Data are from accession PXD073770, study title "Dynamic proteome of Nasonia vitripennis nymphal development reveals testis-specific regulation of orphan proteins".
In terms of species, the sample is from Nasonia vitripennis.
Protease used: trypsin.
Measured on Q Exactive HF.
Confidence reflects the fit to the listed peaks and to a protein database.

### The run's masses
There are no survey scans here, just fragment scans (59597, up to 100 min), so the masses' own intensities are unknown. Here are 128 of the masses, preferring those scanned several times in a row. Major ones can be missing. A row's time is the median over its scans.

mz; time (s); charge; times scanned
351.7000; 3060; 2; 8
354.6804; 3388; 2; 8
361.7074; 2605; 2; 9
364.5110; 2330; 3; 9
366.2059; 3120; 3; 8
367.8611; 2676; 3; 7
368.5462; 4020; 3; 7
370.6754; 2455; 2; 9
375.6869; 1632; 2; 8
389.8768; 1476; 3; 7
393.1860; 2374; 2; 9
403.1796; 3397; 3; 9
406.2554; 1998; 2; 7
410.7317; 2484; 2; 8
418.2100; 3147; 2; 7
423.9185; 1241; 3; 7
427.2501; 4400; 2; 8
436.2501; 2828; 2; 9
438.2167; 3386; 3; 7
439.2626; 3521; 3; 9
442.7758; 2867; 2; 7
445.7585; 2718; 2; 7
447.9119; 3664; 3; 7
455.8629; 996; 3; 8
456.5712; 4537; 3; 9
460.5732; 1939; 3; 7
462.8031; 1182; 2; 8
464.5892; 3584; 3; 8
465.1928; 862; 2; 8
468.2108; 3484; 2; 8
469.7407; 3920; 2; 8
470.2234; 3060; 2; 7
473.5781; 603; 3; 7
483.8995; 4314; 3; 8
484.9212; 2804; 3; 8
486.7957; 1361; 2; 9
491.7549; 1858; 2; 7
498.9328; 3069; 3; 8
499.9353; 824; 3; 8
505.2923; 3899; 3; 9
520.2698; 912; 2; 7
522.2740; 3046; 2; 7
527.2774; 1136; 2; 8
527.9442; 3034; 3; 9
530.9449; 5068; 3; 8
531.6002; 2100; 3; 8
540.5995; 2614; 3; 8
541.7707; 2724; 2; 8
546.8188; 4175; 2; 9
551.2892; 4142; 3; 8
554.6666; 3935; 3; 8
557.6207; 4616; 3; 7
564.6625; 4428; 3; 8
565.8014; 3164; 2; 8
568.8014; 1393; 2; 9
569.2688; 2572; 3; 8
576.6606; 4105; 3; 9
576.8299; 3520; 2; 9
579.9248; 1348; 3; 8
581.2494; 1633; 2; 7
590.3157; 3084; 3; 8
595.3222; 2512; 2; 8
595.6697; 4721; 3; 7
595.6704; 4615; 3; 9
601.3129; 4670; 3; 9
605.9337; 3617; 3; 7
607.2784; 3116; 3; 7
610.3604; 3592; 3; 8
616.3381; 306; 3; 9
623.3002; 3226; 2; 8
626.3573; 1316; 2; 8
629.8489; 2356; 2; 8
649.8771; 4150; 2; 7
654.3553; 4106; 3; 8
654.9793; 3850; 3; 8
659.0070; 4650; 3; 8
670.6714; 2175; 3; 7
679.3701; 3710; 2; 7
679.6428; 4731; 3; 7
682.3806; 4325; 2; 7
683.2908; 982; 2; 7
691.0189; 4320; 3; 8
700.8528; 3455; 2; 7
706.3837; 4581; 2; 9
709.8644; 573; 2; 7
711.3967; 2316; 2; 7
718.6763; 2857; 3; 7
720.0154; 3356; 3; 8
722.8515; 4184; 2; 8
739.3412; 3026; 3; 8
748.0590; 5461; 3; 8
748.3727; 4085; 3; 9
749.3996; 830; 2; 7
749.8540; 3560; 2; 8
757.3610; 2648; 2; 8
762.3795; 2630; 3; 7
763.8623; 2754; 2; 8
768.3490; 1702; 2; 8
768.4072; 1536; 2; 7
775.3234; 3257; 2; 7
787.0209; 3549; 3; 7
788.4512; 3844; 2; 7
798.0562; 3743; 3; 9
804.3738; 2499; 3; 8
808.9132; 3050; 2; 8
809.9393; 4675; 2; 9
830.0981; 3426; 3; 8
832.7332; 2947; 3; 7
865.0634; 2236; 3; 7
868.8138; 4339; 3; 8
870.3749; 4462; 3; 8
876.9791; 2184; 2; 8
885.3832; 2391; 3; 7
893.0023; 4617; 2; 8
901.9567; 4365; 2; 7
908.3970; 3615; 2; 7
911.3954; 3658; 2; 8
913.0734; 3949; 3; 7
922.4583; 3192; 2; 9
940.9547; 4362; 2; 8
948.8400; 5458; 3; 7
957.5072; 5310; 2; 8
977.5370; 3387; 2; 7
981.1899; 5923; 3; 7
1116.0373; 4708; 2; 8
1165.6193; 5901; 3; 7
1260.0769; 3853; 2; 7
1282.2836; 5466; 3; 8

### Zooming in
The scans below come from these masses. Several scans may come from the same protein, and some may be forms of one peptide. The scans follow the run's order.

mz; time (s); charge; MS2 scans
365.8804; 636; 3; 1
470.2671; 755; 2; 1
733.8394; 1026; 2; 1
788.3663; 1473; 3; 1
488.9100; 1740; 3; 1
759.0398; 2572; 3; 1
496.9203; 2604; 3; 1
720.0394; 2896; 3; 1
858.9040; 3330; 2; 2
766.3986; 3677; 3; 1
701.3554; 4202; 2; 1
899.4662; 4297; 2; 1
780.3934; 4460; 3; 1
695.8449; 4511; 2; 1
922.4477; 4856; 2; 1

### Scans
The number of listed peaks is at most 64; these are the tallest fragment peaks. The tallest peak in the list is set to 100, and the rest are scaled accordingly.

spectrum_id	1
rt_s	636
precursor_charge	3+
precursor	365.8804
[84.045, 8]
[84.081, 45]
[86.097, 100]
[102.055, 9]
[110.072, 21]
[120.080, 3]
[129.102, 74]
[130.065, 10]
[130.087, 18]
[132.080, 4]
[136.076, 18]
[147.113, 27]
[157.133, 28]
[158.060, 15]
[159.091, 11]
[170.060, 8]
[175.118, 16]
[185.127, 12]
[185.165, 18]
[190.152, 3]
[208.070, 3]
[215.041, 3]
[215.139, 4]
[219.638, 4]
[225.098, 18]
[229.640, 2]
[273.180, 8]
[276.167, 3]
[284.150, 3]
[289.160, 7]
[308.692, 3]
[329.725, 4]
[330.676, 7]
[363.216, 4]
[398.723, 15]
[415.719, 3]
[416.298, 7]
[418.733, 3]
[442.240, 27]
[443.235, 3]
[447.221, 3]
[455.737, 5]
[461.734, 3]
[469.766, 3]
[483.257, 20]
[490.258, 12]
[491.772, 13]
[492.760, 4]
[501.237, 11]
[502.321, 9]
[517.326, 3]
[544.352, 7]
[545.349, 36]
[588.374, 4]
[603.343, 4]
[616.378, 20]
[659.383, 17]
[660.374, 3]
Explained peaks: 175.118 y1, 416.298 y3, 659.383 y5, 398.723 y6^2, 442.240 y7^2, 491.772 y8^2, 483.257 y8-NH3^2, 185.165 a2, 84.045 immonium E-H2O, 84.081 immonium K-NH3, 86.097 immonium L/I, 102.055 immonium E, 110.072 immonium H
Call: LVSHNELKR - confident, 99%

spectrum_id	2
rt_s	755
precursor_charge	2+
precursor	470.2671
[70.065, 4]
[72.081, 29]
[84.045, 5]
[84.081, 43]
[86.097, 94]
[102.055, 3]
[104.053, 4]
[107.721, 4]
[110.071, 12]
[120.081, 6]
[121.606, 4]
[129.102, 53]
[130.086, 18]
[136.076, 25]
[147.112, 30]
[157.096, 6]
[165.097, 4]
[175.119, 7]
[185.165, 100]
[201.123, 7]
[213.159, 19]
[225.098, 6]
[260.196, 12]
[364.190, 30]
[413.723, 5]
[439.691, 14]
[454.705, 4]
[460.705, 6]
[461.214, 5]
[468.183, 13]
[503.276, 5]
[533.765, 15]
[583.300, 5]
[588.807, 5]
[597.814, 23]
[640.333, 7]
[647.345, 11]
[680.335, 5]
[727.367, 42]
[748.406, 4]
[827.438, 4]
Compared with scan 1, this peptide measures about 156.10 Da lighter. Shifted by that mass, divided by the ion's charge: that scan's y3 to 260.196 (y2 here), y5 to 503.276 (y4 here), y7^2 to 364.190 (y6^2 here), y8^2 to 413.723 (y7^2 here).
Explained peaks: 147.112 y1, 260.196 y2, 503.276 y4, 640.333 y5, 727.367 y6, 364.190 y6^2, 413.723 y7^2, 213.159 b2, 680.335 b6, 129.102 y1-H2O, 130.086 y1-NH3, 185.165 a2, 225.098 SH internal, 468.183 SHNE internal, 72.081 immonium V, 84.045 immonium E-H2O, 84.081 immonium K-NH3, 86.097 immonium L/I, 102.055 immonium E, 110.071 immonium H
Call: LVSHNELK - confident, 99%

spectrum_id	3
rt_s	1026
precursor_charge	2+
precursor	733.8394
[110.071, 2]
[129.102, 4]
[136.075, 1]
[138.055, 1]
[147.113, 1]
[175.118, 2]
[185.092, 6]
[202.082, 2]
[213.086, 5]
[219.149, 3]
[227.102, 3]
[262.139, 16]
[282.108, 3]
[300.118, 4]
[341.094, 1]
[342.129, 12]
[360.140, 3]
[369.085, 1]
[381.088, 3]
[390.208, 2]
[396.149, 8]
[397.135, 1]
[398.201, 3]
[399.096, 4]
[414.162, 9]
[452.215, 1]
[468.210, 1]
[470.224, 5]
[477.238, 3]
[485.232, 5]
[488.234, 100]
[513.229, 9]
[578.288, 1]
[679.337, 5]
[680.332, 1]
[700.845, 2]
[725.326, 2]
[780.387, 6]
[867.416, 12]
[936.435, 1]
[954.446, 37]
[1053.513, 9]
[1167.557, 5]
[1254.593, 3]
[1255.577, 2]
Explained peaks: 175.118 y1, 390.208 y4, 477.238 y5, 578.288 y6, 679.337 y7, 780.387 y8, 867.416 y9, 954.446 y10, 1053.513 y11, 1167.557 y12, 1254.593 y13, 213.086 b2, 300.118 b3, 414.162 b4, 513.229 b5, 936.435 y10-H2O, 282.108 b3-H2O, 396.149 b4-H2O, 397.135 b4-NH3, 185.092 a2, 485.232 a5, 725.326 precursor-NH3^2, 202.082 SN internal, 398.201 PSNV internal
Call: DPSNVSSTTTSAGSR - confident, 99%

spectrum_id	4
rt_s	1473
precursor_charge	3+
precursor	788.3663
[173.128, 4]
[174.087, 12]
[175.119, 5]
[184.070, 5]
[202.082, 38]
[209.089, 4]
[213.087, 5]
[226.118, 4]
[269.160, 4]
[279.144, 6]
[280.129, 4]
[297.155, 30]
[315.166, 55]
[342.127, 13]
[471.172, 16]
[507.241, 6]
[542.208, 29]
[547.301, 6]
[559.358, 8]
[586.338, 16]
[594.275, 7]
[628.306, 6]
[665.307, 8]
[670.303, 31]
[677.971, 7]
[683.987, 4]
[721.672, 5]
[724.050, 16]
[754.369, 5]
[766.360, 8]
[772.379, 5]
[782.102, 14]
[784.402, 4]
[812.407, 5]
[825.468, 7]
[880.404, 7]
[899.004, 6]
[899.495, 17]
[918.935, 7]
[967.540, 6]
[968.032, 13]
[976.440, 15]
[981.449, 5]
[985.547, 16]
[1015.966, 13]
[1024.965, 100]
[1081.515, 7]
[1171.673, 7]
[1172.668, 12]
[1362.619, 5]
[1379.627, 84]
Explained peaks: 507.241 y5, 594.275 y6, 665.307 y7, 766.360 y8, 880.404 y9, 981.449 y10, 1379.627 y14, 754.369 y15^2, 918.935 y18^2, 976.440 y19^2, 1024.965 y20^2, 202.082 b2, 315.166 b3, 1081.515 b10, 1362.619 y14-NH3, 1015.966 y20-H2O^2, 184.070 b2-H2O, 297.155 b3-H2O, 174.087 a2, 213.087 PD internal, 342.127 PDE internal, 471.172 PDEE internal, 542.208 PDEEA internal, 670.303 PDEEAK internal
Call: NSLPDEEAKPATETNTASSGTDK - confident, 99%

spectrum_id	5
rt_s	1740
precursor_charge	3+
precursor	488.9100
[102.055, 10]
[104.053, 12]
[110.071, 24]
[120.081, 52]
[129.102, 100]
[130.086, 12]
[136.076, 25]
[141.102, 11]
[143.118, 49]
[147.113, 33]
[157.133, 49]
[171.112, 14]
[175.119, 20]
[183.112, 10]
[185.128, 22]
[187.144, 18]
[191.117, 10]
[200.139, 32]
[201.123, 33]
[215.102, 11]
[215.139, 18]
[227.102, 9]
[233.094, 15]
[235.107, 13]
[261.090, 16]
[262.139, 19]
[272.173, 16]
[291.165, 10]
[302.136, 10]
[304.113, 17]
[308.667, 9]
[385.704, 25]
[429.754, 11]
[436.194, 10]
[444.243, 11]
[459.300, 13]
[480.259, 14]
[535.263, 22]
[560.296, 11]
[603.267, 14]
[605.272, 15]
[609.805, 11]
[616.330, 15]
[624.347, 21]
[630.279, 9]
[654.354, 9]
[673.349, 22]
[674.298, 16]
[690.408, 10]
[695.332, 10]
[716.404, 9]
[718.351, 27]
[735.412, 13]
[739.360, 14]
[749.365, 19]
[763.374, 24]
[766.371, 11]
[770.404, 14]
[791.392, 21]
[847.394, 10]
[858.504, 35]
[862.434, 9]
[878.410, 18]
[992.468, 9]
Explained peaks: 147.113 y1, 695.332 y6, 766.371 y7, 992.468 y9, 185.128 b2, 129.102 y1-H2O, 130.086 y1-NH3, 157.133 a2, 102.055 immonium E, 120.081 immonium F
Call: ALKC(+57.02)PEASFEQGK - probable, 90%

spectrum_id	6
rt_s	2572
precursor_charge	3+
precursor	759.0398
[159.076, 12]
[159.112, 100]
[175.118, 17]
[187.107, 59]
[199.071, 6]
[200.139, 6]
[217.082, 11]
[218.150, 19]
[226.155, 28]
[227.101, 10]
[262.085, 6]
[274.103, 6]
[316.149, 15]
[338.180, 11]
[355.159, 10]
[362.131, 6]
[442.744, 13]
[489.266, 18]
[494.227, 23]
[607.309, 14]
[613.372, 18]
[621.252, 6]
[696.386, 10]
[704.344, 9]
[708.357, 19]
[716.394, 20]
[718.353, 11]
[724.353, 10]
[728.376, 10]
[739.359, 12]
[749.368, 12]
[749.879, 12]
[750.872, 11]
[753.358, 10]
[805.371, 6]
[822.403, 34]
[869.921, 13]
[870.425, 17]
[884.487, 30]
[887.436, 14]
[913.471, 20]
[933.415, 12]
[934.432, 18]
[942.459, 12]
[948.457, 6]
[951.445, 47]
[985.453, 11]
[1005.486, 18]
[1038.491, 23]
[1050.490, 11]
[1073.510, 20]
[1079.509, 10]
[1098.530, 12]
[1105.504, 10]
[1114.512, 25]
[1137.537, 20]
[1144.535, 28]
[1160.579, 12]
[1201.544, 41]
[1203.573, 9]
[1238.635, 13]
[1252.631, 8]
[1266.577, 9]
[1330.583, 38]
Explained peaks: none made
Call: not identified
Seems to contain ions of: SVESYENTIM(+15.99)EAK [z=2] - 187.107 b2, 218.150 y2, 316.149 b3, 494.227 y4, 607.309 y5, 708.357 y6, 822.403 y7, 951.445 y8, 1114.512 y9, 1201.544 y10, 1330.583 y11

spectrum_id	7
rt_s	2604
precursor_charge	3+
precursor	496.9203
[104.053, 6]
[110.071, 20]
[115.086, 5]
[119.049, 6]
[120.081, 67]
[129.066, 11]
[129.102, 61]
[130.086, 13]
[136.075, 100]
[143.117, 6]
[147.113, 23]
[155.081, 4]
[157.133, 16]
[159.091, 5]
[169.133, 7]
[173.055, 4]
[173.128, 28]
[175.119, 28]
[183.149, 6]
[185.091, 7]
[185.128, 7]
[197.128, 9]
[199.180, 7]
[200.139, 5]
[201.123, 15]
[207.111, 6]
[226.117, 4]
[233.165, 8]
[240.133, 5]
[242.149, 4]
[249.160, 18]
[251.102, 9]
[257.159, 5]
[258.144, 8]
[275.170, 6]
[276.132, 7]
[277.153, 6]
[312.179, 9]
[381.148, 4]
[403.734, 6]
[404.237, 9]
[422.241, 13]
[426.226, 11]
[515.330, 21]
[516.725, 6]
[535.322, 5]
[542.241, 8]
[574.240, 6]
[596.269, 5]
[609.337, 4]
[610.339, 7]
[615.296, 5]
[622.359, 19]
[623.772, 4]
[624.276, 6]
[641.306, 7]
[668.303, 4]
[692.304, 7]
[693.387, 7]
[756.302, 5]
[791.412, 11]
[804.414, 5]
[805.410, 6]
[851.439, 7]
Explained peaks: 147.113 y1, 275.170 y2, 422.241 y3, 535.322 y4, 622.359 y5, 693.387 y6, 668.303 b5, 129.102 y1-H2O, 130.086 y1-NH3, 257.159 y2-H2O, 258.144 y2-NH3, 804.414 y7-NH3, 120.081 immonium F, 136.075 immonium Y
Call: FKNYDQASLFQK - confident, 99%

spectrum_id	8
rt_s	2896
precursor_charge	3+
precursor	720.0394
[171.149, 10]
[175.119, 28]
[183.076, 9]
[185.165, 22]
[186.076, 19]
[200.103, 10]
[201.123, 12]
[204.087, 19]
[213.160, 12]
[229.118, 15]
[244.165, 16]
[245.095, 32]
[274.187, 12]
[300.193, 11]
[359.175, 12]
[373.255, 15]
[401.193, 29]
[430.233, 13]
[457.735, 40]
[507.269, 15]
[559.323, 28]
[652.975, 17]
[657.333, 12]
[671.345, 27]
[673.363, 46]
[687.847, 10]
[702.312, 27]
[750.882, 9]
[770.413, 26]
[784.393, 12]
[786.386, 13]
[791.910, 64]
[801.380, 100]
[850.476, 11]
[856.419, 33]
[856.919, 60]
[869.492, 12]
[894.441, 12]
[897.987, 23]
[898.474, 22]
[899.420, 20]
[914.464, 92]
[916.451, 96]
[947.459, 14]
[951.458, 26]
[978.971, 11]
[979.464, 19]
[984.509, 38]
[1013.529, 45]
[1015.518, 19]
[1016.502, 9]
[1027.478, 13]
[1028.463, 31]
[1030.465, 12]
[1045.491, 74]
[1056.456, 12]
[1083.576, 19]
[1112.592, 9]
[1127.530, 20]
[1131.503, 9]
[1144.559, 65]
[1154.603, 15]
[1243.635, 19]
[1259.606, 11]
Explained peaks: none made
Call: none found

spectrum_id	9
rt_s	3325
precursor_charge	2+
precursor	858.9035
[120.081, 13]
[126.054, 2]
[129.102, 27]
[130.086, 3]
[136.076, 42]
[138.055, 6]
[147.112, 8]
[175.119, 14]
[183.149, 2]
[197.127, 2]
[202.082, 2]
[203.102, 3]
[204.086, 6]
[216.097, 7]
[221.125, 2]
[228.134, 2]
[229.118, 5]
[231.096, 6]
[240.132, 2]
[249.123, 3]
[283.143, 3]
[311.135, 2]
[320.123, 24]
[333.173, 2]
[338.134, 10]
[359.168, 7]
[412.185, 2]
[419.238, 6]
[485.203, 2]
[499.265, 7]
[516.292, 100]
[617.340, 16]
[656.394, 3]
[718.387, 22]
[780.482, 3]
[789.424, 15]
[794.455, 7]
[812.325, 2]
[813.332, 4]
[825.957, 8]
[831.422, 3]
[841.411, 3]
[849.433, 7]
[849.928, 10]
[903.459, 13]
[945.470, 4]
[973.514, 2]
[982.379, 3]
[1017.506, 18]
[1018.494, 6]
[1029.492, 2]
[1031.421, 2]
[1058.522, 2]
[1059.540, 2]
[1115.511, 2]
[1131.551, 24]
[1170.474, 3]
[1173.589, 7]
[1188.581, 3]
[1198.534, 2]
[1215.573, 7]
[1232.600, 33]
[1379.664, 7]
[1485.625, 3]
Explained peaks: 175.119 y1, 419.238 y3, 516.292 y4, 617.340 y5, 718.387 y6, 789.424 y7, 903.459 y8, 1017.506 y9, 1131.551 y10, 1232.600 y11, 1379.664 y12, 338.134 b3, 485.203 b4, 499.265 y4-NH3, 1215.573 y11-NH3, 320.123 b3-H2O, 982.379 b9-NH3, 203.102 TT internal, 216.097 TN internal, 249.123 FT internal, 412.185 YFT internal, 120.081 immonium F, 136.076 immonium Y
Call: SSYFTNNNATTPPFR - confident, 99%

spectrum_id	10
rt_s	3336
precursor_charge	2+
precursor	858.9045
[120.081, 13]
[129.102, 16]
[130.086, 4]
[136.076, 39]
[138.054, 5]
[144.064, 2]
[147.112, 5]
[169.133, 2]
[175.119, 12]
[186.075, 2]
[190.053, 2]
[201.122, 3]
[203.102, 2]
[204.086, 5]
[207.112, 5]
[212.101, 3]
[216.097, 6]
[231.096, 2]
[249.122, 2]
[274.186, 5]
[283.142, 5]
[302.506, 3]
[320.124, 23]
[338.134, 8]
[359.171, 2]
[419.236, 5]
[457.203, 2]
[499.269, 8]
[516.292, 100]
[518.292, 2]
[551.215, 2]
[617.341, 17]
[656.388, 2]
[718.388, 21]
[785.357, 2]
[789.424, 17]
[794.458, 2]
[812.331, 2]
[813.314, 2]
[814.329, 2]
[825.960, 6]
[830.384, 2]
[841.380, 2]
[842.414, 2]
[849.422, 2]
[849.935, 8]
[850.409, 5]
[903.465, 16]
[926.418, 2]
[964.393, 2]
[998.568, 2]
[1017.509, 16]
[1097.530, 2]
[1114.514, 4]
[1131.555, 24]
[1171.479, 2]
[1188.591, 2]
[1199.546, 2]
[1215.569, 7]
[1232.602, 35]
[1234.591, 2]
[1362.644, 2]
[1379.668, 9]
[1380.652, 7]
The same precursor as scan 9 and at about the same time. Shared peaks include that scan's y5, y6, y7, y8, y9, y10, y11 and y12.
Explained peaks: 175.119 y1, 419.236 y3, 516.292 y4, 617.341 y5, 718.388 y6, 789.424 y7, 903.465 y8, 1017.509 y9, 1131.555 y10, 1232.602 y11, 1379.668 y12, 338.134 b3, 814.329 b7, 499.269 y4-NH3, 1215.569 y11-NH3, 1362.644 y12-NH3, 320.124 b3-H2O, 203.102 TT internal, 216.097 TN internal, 249.122 FT internal, 120.081 immonium F, 136.076 immonium Y
Call: SSYFTNNNATTPPFR - confident, 99%

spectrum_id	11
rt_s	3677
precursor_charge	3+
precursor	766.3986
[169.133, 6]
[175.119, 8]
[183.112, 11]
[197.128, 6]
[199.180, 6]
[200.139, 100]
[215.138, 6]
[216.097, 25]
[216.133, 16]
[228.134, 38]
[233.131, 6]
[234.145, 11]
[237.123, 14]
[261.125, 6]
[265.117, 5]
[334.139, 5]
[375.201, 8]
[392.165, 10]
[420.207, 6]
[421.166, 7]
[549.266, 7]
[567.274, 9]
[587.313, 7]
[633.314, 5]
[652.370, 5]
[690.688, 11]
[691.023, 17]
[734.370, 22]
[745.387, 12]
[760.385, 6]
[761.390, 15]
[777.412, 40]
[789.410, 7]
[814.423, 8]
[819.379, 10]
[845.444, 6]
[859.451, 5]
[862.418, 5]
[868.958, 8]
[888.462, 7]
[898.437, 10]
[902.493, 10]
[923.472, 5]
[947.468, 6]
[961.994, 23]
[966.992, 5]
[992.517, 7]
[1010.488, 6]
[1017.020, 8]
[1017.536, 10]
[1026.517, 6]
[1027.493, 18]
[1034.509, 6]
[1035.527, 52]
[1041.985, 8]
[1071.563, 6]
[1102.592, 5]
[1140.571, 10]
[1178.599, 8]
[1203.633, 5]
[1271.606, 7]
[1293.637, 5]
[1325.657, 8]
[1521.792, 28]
Explained peaks: 234.145 y2, 420.207 y4, 567.274 y5, 777.412 y7, 1178.599 y11, 1325.657 y12, 1521.792 y14, 761.390 y14^2, 868.958 y16^2, 961.994 y18^2, 1035.527 y19^2, 690.688 y19^3, 228.134 b2, 375.201 b3, 216.133 y2-H2O, 549.266 y5-H2O, 1026.517 y19-H2O^2, 200.139 a2, 760.385 precursor-H2O^3, 169.133 PV-CO internal, 197.128 PV internal, 334.139 FGE internal, 691.023 y19^3 13C
Call: NIFGESKPVFGESKPIFGESK - confident, 99%

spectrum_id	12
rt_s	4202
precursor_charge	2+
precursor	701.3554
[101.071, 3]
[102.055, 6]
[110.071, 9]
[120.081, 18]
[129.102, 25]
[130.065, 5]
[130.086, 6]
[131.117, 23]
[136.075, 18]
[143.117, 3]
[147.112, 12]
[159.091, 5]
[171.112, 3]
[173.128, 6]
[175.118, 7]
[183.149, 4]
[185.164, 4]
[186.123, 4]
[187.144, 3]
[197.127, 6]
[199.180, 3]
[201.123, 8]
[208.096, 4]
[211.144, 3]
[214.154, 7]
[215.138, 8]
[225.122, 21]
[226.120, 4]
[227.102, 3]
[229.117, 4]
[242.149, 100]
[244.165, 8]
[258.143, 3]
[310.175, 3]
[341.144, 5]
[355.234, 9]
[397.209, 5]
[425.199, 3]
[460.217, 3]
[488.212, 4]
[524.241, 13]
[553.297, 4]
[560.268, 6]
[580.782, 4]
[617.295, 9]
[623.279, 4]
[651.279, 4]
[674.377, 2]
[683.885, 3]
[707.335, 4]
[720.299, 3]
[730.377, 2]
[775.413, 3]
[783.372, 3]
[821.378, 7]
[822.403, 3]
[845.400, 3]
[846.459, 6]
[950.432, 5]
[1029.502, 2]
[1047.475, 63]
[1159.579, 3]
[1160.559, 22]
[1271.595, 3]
Explained peaks: 147.112 y1, 310.175 y2, 397.209 y3, 560.268 y4, 707.335 y5, 821.378 y6, 950.432 y7, 1047.475 y8, 524.241 y8^2, 1160.559 y9, 580.782 y9^2, 242.149 b2, 355.234 b3, 129.102 y1-H2O, 130.086 y1-NH3, 1271.595 y10-NH3, 225.122 b2-NH3, 214.154 a2, 183.149 LP-CO internal, 211.144 LP internal, 227.102 PE internal, 341.144 PEN internal, 488.212 PENF internal, 651.279 PENFY internal, 101.071 immonium Q, 102.055 immonium E, 120.081 immonium F, 136.075 immonium Y
Call: LQLPENFYSYK - confident, 99%

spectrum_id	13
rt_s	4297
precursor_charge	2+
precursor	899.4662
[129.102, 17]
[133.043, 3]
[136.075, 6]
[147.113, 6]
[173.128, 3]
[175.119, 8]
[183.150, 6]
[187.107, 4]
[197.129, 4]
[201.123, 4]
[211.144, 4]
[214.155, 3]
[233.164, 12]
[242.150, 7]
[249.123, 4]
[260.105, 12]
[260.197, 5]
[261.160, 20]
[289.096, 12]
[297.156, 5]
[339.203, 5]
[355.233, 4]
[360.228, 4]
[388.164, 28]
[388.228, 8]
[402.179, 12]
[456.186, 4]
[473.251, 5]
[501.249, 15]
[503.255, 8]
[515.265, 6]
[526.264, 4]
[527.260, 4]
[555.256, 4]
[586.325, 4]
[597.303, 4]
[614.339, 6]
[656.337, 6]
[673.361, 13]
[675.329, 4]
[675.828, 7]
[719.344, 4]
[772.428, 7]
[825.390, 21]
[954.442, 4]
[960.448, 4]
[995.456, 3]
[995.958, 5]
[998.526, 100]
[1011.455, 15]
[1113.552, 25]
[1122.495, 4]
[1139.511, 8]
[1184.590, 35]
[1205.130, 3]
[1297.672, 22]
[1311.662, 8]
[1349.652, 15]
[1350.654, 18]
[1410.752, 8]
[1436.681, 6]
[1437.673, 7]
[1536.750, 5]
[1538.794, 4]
Explained peaks: 175.119 y1, 388.228 y3, 503.255 y4, 673.361 y6, 772.428 y7, 998.526 y9, 1113.552 y10, 1184.590 y11, 1297.672 y12, 1410.752 y13, 1538.794 y14, 260.105 b2, 388.164 b3, 501.249 b4, 614.339 b5, 656.337 y6-NH3, 597.303 b5-NH3, 473.251 a4, 214.155 QL-CO internal, 242.150 QL internal, 289.096 C(+57.02)Q internal, 355.233 QLL internal, 402.179 C(+57.02)QL internal, 515.265 C(+57.02)QLL internal, 133.043 immonium C(cam)
Call: VC(+57.02)QLLADPEVGIDVNR - confident, 99%

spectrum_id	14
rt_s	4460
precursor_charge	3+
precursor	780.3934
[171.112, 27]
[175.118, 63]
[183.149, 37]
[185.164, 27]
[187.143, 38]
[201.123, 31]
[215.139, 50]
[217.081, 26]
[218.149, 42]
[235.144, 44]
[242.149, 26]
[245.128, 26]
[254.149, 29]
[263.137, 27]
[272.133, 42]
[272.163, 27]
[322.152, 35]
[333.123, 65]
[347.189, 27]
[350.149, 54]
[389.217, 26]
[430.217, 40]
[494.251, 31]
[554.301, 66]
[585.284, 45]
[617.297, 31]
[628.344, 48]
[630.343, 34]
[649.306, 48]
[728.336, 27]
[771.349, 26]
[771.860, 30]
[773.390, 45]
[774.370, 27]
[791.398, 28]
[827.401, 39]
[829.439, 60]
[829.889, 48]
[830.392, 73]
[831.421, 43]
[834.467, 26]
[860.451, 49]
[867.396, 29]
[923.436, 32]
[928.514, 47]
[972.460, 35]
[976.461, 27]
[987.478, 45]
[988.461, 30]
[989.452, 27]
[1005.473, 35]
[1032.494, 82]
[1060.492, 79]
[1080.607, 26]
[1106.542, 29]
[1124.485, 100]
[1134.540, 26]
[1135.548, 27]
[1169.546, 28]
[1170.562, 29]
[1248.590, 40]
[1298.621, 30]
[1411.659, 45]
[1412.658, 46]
Explained peaks: 218.149 y2, 347.189 y3, 987.478 y8, 494.251 y8^2, 1134.540 y9, 1248.590 y10, 1411.659 y11, 791.398 y13^2, 630.343 b6, 829.439 b8, 928.514 b9, 201.123 y2-NH3, 1135.548 y9 13C, 1412.658 y11 13C
Call: KTSEAIQAVYNFDQHLFEAK - probable, 90%

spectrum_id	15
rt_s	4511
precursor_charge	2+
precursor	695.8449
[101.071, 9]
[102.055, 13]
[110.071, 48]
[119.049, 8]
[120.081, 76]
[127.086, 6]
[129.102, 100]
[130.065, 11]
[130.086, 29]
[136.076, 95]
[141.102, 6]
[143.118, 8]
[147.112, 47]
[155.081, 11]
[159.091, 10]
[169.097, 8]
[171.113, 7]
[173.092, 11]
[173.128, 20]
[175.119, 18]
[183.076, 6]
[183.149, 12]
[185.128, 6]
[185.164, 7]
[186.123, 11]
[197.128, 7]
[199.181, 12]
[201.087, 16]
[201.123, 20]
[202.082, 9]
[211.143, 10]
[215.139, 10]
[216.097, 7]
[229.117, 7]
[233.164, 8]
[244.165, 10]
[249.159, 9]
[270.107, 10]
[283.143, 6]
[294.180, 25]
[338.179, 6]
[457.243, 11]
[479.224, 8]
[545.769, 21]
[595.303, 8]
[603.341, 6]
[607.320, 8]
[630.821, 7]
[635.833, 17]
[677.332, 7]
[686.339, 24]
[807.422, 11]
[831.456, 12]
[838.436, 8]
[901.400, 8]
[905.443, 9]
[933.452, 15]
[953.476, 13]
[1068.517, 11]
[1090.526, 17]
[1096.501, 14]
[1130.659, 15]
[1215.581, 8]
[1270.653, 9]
Explained peaks: none made
Call: unknown

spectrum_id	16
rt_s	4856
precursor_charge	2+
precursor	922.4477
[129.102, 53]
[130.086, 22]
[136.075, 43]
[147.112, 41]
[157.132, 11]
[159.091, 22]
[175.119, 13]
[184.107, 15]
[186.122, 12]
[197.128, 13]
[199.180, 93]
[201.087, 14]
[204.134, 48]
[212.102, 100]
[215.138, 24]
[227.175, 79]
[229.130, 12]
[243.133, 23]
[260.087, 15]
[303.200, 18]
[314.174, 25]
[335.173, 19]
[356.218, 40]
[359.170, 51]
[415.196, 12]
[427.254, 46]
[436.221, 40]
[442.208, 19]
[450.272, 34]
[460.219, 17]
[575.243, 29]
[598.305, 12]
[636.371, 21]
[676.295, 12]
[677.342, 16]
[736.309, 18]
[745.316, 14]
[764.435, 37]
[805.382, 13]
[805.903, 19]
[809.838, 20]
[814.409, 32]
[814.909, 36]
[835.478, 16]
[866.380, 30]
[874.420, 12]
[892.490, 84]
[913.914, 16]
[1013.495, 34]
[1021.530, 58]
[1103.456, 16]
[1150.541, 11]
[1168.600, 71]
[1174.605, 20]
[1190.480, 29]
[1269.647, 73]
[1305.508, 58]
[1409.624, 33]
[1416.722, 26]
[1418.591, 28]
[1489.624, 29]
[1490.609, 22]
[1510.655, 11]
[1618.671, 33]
Explained peaks: 147.112 y1, 303.200 y3, 450.272 y4, 636.371 y6, 764.435 y8, 892.490 y10, 1021.530 y11, 1168.600 y12, 1269.647 y13, 1416.722 y14, 814.409 y16^2, 575.243 b5, 676.295 b6, 129.102 y1-H2O, 130.086 y1-NH3, 805.903 y16-NH3^2, 359.170 PNF internal, 460.219 PNFT internal, 814.909 y16^2 13C
Call: TDPNFTFEGAGASVFGVK - confident, 98%

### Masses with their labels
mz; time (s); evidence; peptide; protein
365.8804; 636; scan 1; LVSHNELKR; E3 SUMO-protein ligase RanBP2 (A0A7M7H287)
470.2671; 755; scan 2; LVSHNELK; E3 SUMO-protein ligase RanBP2 (A0A7M7H287)
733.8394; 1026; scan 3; DPSNVSSTTTSAGSR; E3 SUMO-protein ligase RanBP2 (A0A7M7H287)
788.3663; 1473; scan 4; NSLPDEEAKPATETNTASSGTDK; E3 SUMO-protein ligase RanBP2 (A0A7M7H287)
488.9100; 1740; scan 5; ALKC(+57.02)PEASFEQGK; E3 SUMO-protein ligase RanBP2 (A0A7M7H287)
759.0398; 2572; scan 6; not assigned; -
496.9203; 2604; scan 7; FKNYDQASLFQK; E3 SUMO-protein ligase RanBP2 (A0A7M7H287)
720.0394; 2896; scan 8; not assigned; -
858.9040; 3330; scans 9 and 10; SSYFTNNNATTPPFR; E3 SUMO-protein ligase RanBP2 (A0A7M7H287)
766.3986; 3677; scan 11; NIFGESKPVFGESKPIFGESK; E3 SUMO-protein ligase RanBP2 (A0A7M7H287)
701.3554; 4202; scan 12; LQLPENFYSYK; E3 SUMO-protein ligase RanBP2 (A0A7M7H287)
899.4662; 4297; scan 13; VC(+57.02)QLLADPEVGIDVNR; E3 SUMO-protein ligase RanBP2 (A0A7M7H287)
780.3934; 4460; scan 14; KTSEAIQAVYNFDQHLFEAK; E3 SUMO-protein ligase RanBP2 (A0A7M7H287)
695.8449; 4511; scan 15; not assigned; -
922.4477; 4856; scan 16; TDPNFTFEGAGASVFGVK; E3 SUMO-protein ligase RanBP2 (A0A7M7H287)

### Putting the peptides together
- Scans 1, 2, 3, 4, 5, 7, 9, 10, 11, 12, 13, 14 and 16: 12 peptides of E3 SUMO-protein ligase RanBP2 (100120774, A0A7M7H287). These scans cover residues 99-114, 251-270, 409-432, 697-709, 1131-1145, 1398-1420, 1635-1646, 2135-2145, 2328-2348 and 2552-2569 of its 2907 residues.